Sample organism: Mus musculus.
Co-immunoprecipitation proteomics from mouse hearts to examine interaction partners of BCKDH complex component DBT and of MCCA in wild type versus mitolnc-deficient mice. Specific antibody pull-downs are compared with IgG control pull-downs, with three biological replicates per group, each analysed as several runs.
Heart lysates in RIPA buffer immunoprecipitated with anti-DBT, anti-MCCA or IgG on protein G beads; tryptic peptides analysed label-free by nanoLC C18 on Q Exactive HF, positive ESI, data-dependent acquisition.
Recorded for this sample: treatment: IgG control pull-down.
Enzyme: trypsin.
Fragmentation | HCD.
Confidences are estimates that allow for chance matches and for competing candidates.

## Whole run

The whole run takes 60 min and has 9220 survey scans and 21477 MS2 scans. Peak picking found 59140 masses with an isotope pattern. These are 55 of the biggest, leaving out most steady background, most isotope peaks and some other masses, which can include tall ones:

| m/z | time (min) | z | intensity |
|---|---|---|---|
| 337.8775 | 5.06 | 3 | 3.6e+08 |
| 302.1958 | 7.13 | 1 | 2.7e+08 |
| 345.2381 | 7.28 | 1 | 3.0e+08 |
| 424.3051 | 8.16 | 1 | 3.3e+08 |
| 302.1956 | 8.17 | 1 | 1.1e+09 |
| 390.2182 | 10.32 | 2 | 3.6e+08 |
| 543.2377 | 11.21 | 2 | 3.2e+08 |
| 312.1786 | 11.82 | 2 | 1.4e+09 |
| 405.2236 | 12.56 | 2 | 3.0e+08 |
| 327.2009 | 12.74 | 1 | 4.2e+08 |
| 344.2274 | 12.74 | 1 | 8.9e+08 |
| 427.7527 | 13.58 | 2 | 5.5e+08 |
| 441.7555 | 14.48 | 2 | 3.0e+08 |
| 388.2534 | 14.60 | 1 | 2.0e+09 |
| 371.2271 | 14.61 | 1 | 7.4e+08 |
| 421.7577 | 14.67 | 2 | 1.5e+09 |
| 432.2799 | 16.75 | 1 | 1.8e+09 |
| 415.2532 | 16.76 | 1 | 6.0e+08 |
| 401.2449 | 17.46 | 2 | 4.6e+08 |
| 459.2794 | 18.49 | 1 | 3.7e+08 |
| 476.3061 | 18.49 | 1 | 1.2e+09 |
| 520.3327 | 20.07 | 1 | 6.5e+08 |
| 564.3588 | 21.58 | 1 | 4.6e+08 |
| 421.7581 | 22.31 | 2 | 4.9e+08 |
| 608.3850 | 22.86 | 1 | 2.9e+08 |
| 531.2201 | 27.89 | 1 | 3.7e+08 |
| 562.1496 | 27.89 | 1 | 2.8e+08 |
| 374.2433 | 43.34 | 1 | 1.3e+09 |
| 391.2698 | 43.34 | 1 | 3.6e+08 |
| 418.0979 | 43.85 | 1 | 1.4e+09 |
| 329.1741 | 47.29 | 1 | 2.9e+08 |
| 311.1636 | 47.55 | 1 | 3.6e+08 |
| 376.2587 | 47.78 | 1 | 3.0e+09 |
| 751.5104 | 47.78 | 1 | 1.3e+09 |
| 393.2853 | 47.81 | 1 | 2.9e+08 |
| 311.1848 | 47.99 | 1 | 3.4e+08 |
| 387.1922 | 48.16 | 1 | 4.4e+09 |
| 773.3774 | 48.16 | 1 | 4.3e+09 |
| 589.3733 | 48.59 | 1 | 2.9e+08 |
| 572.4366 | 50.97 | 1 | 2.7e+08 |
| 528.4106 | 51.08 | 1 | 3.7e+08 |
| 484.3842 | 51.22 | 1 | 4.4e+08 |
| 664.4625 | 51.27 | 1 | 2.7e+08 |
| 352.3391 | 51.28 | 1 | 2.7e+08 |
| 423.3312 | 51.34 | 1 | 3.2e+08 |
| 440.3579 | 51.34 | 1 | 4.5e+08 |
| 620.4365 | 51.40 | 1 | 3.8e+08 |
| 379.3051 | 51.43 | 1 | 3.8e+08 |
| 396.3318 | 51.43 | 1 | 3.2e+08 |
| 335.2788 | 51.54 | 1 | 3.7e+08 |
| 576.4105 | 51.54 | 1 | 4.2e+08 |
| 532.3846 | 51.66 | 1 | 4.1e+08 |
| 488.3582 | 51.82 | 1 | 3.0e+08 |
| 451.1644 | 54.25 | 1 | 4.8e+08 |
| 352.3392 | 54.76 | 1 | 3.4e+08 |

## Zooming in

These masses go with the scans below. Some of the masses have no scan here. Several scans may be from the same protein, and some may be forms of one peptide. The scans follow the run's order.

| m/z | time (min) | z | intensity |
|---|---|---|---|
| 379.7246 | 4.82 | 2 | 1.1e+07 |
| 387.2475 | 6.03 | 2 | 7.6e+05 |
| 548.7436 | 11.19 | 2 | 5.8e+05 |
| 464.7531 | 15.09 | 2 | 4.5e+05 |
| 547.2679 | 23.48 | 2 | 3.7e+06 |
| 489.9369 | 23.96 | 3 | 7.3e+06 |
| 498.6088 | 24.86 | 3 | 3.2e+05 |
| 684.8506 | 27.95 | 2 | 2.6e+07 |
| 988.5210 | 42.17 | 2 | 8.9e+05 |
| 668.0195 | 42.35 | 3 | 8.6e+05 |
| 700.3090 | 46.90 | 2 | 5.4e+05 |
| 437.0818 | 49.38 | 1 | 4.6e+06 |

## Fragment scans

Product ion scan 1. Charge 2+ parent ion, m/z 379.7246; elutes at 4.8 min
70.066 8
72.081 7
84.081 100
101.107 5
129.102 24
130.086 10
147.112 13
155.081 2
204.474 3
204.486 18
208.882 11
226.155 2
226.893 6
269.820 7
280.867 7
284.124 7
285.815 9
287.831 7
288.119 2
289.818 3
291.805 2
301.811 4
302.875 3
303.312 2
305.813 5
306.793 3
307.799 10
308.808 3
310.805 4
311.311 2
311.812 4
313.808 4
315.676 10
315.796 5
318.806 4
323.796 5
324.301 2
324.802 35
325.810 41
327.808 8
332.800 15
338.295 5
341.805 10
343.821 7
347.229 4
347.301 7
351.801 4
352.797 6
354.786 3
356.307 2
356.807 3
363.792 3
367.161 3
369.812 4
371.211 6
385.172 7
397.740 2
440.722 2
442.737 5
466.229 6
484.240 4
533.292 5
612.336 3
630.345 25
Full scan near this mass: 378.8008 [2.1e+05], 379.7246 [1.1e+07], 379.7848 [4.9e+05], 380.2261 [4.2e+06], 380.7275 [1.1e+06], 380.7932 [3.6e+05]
Interpretation: KPGETVK, probability 0.90
Matched peaks:
imm K-NH3 84.081
y6 630.345
y1-H2O 129.102
y1 147.112
y6++ 315.676
y1-NH3 130.086
imm P 70.066
imm V 72.081
precursor-NH3++ 371.211
y5 533.292
a1 101.107
y3 347.229
b6 612.336
b2 226.155

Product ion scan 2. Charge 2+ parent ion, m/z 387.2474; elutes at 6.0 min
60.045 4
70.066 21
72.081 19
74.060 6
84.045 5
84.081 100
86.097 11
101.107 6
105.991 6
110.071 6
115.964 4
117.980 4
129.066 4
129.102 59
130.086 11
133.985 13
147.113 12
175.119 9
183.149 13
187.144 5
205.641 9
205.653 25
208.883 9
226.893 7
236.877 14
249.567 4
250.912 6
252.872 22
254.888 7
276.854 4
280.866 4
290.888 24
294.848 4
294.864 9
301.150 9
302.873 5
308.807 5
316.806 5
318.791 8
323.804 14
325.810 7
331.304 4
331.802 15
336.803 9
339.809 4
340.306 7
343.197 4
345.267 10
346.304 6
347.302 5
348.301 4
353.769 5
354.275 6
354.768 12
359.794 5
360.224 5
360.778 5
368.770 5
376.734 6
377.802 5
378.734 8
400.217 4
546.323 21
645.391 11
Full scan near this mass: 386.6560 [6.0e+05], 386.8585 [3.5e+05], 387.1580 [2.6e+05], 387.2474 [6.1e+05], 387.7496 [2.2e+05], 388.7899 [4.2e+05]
Interpretation: KVSVNVK, probability 0.90
Matched peaks:
imm K-NH3 84.081
y1-H2O 129.102
y5 546.323
imm V 72.081
y1 147.113
y1-NH3 130.086
y6 645.391
precursor-NH3++ 378.734
a1 101.107
y3 360.224
y3-NH3 343.197
imm S 60.045

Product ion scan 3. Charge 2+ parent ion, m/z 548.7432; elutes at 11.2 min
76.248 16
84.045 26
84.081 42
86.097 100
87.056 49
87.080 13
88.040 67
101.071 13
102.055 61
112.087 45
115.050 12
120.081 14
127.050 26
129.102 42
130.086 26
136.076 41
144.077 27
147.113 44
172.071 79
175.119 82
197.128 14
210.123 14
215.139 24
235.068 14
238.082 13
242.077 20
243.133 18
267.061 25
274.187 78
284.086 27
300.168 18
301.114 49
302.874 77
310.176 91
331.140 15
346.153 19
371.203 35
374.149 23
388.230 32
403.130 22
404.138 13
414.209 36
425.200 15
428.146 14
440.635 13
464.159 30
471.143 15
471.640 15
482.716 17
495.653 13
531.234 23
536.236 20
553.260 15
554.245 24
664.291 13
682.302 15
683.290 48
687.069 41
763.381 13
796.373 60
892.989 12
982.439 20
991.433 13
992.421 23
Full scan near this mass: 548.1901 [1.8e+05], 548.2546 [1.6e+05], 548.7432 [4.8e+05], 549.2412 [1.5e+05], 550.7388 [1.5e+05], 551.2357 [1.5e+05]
Interpretation: NGELEQ[+0.9840]DYK, probability 0.90
Matched peaks:
imm L/I 86.097
y2 310.176
b2 172.071
imm D 88.040
imm E 102.055
y6 796.373
b3 301.114
a1 87.056
y5 683.290
y1 147.113
imm K-NH3 84.081
y1-H2O 129.102
imm Y 136.076
a2 144.077
b3-NH3 284.086
y1-NH3 130.086
imm E-H2O 84.045
y4 554.245
y8 982.439
y4-H2O 536.236
y8-H2O++ 482.716
y3 425.200

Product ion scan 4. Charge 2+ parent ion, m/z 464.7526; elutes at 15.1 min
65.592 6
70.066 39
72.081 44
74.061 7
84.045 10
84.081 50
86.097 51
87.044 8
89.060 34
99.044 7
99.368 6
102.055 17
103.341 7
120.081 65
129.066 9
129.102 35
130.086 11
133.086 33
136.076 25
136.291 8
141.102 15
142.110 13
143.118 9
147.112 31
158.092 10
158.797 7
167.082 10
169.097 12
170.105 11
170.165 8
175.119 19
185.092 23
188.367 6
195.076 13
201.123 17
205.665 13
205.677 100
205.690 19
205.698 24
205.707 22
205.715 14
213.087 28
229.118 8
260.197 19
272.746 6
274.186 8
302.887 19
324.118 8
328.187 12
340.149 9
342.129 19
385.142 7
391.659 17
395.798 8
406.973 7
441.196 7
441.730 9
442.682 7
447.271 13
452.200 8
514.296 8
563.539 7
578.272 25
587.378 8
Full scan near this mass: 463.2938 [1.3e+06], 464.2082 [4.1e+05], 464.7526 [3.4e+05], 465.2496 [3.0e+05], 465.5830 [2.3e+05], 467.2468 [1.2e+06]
Interpretation: [+26.0157]-EGEVEVLK, probability 0.80; or other, probability 0.20
Matched peaks:
imm L/I 86.097
imm K-NH3 84.081
imm V 72.081
y1-H2O 129.102
y1 147.112
b2 213.087
a2 185.092
b3 342.129
y2 260.197
imm E 102.055
b2-H2O 195.076
internal VEV 328.187
y1-NH3 130.086
imm E-H2O 84.045
b3-H2O 324.118
y5 587.378
b4 441.196

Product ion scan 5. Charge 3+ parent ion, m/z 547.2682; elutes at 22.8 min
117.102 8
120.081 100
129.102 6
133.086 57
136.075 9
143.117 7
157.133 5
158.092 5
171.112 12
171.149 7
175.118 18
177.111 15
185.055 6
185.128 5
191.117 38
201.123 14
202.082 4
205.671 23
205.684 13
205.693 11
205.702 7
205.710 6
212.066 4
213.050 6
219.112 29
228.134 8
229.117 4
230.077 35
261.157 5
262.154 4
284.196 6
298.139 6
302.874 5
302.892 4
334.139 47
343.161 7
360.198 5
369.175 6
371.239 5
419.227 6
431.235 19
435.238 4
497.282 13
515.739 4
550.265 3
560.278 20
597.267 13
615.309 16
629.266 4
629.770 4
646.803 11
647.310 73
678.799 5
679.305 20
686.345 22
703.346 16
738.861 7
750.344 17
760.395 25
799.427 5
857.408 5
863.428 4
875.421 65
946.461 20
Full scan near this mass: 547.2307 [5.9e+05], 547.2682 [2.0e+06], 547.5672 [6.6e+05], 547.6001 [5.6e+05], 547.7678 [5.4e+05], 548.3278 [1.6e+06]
Interpretation: VALVYGQM[+15.9949]NEPPGAR with a sodium ion in place of a proton (+21.982 Da); the site is not settled, probability 0.35; or other, probability 0.65
Matched peaks:
y1 175.118
y11-CH4SO++ 597.267
y5 497.282
b2 171.112
y12-CH4SO++ 646.803
imm Y 136.075
a2 143.117
b3 284.196
y1-NH3 158.092
y12++ 678.799
y11++ iso1 629.770
y11++ 629.266

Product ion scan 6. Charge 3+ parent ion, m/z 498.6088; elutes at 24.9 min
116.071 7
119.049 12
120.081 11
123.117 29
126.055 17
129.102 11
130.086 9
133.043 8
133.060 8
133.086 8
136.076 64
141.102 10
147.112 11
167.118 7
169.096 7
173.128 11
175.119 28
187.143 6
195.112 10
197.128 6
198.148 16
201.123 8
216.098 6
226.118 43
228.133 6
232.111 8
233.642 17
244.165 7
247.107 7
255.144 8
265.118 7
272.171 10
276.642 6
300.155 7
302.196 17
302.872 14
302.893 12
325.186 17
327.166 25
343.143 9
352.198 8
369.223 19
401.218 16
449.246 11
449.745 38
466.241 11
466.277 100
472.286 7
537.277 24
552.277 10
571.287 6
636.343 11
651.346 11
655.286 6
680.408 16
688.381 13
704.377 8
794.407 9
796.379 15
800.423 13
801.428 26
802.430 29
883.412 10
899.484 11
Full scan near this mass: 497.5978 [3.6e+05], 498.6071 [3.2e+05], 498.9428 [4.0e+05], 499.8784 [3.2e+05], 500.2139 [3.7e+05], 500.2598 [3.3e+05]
Interpretation: [+26.0157]-AQTPQVYTIPPPR, probability 0.90
Matched peaks:
y4 466.277
imm Y 136.076
b2 226.118
y1 175.119
b3 327.166
y3 369.223
internal PQV 325.186
y4++ 233.642
y6 680.408
y4-NH3 449.246
b6 651.346
b5 552.277
y2 272.171
y2-NH3 255.144
y3-NH3 352.198

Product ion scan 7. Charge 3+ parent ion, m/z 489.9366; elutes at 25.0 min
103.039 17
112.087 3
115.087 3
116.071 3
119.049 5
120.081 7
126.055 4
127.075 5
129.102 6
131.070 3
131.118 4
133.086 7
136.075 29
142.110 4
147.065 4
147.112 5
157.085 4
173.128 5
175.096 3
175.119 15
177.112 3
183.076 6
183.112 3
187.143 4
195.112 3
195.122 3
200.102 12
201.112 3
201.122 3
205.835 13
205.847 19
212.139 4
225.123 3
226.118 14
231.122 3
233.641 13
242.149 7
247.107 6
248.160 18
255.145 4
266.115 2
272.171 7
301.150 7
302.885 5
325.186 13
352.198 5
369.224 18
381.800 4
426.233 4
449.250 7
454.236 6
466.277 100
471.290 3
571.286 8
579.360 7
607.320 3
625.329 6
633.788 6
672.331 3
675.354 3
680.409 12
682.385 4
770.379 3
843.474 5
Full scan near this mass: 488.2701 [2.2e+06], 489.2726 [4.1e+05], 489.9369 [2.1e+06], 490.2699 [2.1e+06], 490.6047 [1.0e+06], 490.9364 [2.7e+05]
Compared with scan 6, the neutral mass is about 26.02 Da lighter. The peaks in common include scan 6's y1, y2, y3, y4, y4++ and y6. Moved by the same mass: scan 6's b2 to 200.102, b3 to 301.150, b6 to 625.329.
Interpretation: AQTPQVYTIPPPR, probability 0.99
Matched peaks:
y4 466.277
imm Y 136.075
y3 369.224
y1 175.119
internal PQ 226.118
y4++ 233.641
internal PQV 325.186
b2 200.102
y6 680.409
b3 301.150
y5 579.360
y4-NH3 449.250
y2 272.171
b2-NH3 183.076
b6 625.329
y3-NH3 352.198
y7 843.474
y2-NH3 255.145
internal TPQV 426.233
b6-H2O 607.320
imm R-NH3 112.087
internal PP 195.112
b7-H2O 770.379

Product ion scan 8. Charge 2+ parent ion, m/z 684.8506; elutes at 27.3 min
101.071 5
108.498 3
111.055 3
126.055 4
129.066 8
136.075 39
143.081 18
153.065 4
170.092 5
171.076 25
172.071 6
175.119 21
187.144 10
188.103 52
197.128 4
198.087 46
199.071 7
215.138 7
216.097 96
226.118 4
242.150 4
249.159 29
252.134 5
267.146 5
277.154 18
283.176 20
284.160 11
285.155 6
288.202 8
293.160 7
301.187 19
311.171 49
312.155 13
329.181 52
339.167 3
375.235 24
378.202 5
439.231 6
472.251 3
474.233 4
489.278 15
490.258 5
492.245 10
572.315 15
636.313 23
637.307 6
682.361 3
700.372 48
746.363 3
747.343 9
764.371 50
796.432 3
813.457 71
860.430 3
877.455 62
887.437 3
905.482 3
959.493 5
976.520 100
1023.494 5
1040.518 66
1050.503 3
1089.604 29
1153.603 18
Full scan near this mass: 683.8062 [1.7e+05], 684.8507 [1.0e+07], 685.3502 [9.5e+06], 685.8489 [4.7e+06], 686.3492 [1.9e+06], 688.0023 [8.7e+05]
Interpretation: NTLYPQM[+31.9898]SKVR, probability 0.40; or other, probability 0.60
Matched peaks:
b2 216.097
y8 1040.518
y7 877.455
b3 329.181
a2 188.103
b3-H2O 311.171
b2-H2O 198.087
imm Y 136.075
internal LY-CO 249.159
y1 175.119
a3 301.187
internal LY 277.154
y9 1153.603
b3-NH3 312.155
b4 492.245
internal TL-CO 187.144
internal TL 215.138
b2-NH3 199.071
y7++ 439.231
y8-NH3 1023.494
internal TLY 378.202
imm Q 101.071
internal TL-H2O 197.128
internal PQ 226.118
b4-H2O 474.233
y7-NH3 860.430

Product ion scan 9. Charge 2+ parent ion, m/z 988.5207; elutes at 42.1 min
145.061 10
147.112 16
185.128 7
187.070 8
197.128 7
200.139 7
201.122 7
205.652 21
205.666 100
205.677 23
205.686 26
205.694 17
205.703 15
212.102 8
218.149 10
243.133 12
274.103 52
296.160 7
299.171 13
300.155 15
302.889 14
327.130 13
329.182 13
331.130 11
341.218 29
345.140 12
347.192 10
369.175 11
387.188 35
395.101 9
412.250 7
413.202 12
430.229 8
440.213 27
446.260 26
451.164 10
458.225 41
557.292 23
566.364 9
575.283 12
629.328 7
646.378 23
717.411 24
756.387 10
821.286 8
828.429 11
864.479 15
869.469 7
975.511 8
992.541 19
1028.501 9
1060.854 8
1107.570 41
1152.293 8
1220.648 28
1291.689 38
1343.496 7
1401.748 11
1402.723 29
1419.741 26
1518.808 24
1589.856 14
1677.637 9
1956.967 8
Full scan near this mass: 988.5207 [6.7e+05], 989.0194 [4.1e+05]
Interpretation: SGELAVQALDQFATVVEAK, probability 0.99
Matched peaks:
b3 274.103
y10 1107.570
b5 458.225
y12 1291.689
b4 387.188
y13-NH3 1402.723
y11 1220.648
b5-H2O 440.213
y13 1419.741
y4 446.260
y7 717.411
y14 1518.808
b6 557.292
y6 646.378
y9 992.541
y1 147.112
internal GEL 300.155
y8 864.479
y15 1589.856
y3-H2O 329.182
internal AVQ 299.171
internal EL 243.133
b4-H2O 369.175
y13-H2O 1401.748
b8 756.387
b2 145.061
y2 218.149
y3 347.192
y9-NH3 975.511
a5 430.229
internal GE 187.070
internal LA 185.128
b9 869.469
y2-NH3 201.122
y2-H2O 200.139

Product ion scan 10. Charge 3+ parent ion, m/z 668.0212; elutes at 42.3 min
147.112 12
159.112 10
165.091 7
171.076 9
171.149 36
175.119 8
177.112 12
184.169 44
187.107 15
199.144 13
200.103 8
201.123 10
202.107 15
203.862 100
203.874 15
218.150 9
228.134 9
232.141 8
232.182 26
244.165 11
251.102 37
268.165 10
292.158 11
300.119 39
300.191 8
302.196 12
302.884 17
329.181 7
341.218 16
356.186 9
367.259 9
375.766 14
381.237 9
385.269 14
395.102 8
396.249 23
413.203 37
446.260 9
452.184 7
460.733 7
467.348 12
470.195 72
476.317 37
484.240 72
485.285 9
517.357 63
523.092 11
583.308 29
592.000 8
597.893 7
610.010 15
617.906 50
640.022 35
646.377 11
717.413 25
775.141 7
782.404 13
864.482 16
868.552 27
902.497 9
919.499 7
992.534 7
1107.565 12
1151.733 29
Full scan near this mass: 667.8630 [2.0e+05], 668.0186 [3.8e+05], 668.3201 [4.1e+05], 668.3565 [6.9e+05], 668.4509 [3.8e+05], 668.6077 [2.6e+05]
Relative to scan 9, this peptide measures about 26.01 Da heavier. Shared peaks include that scan's y1, y2, y4, y6, y7, y8, y9 and y10. Moved by the same mass: scan 9's b2 to 171.076, b3 to 300.119, b4 to 413.203, b5 to 484.240, b6 to 583.308.
Interpretation: [+26.0157]-SGELAVQALDQFATVVEAK, probability 0.90
Matched peaks:
b5 484.240
b3 300.119
b4 413.203
b6 583.308
y7 717.413
y8 864.482
b8 782.404
y1 147.112
y10 1107.565
y6 646.377
y2-NH3 201.123
y2 218.150
b2 171.076
y4 446.260
internal TVV 300.191
y9 992.534
y3-H2O 329.181

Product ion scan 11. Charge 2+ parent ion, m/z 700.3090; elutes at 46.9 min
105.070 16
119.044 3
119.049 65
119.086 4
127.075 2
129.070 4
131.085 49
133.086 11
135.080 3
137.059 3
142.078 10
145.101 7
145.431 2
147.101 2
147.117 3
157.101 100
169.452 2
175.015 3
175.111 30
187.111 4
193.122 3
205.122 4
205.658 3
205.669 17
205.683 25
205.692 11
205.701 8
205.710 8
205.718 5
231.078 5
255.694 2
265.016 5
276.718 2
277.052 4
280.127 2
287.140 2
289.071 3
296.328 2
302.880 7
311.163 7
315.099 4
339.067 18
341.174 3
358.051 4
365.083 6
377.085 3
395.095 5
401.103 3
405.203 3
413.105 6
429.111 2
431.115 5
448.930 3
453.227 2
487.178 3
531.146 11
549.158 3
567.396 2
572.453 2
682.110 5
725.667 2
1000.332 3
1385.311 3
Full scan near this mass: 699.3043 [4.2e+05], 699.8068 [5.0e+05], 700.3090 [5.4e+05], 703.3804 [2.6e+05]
Interpretation: none found

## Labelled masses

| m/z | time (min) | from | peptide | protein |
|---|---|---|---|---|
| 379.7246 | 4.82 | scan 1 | KPGETVK | Igh |
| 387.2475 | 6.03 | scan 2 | KVSVNVK | Cavin1 |
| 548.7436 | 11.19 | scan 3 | NGELEQ[+0.9840]DYK | Ig gamma-3 chain C region (P03987) |
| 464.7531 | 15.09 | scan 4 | [+26.0157]-EGEVEVLK (uncertain) | Cavin1, if the peptide is right |
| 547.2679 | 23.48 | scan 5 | VALVYGQM[+15.9949]NEPPGAR with a sodium ion in place of a proton (+21.982 Da) (unlocalised) (only a guess) | Atp5f1b, if the peptide is right |
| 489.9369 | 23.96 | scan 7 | AQTPQVYTIPPPR | Ig gamma-3 chain C region (P03987) |
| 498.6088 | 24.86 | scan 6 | [+26.0157]-AQTPQVYTIPPPR | Ig gamma-3 chain C region (P03987) |
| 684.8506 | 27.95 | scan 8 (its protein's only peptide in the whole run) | NTLYPQM[+31.9898]SKVR (only a guess) | Ighv4-2, if the peptide is right (rests on one peptide) |
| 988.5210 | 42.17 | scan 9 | SGELAVQALDQFATVVEAK | Acadvl |
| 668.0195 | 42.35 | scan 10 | [+26.0157]-SGELAVQALDQFATVVEAK | Acadvl |
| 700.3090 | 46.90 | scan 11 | unlabelled | - |
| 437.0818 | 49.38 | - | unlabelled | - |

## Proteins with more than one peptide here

- Scans 3, 6 and 7: 2 peptides of Ig gamma-3 chain C region (P03987). These scans cover residues 225-237 and 266-274 of its 398 residues.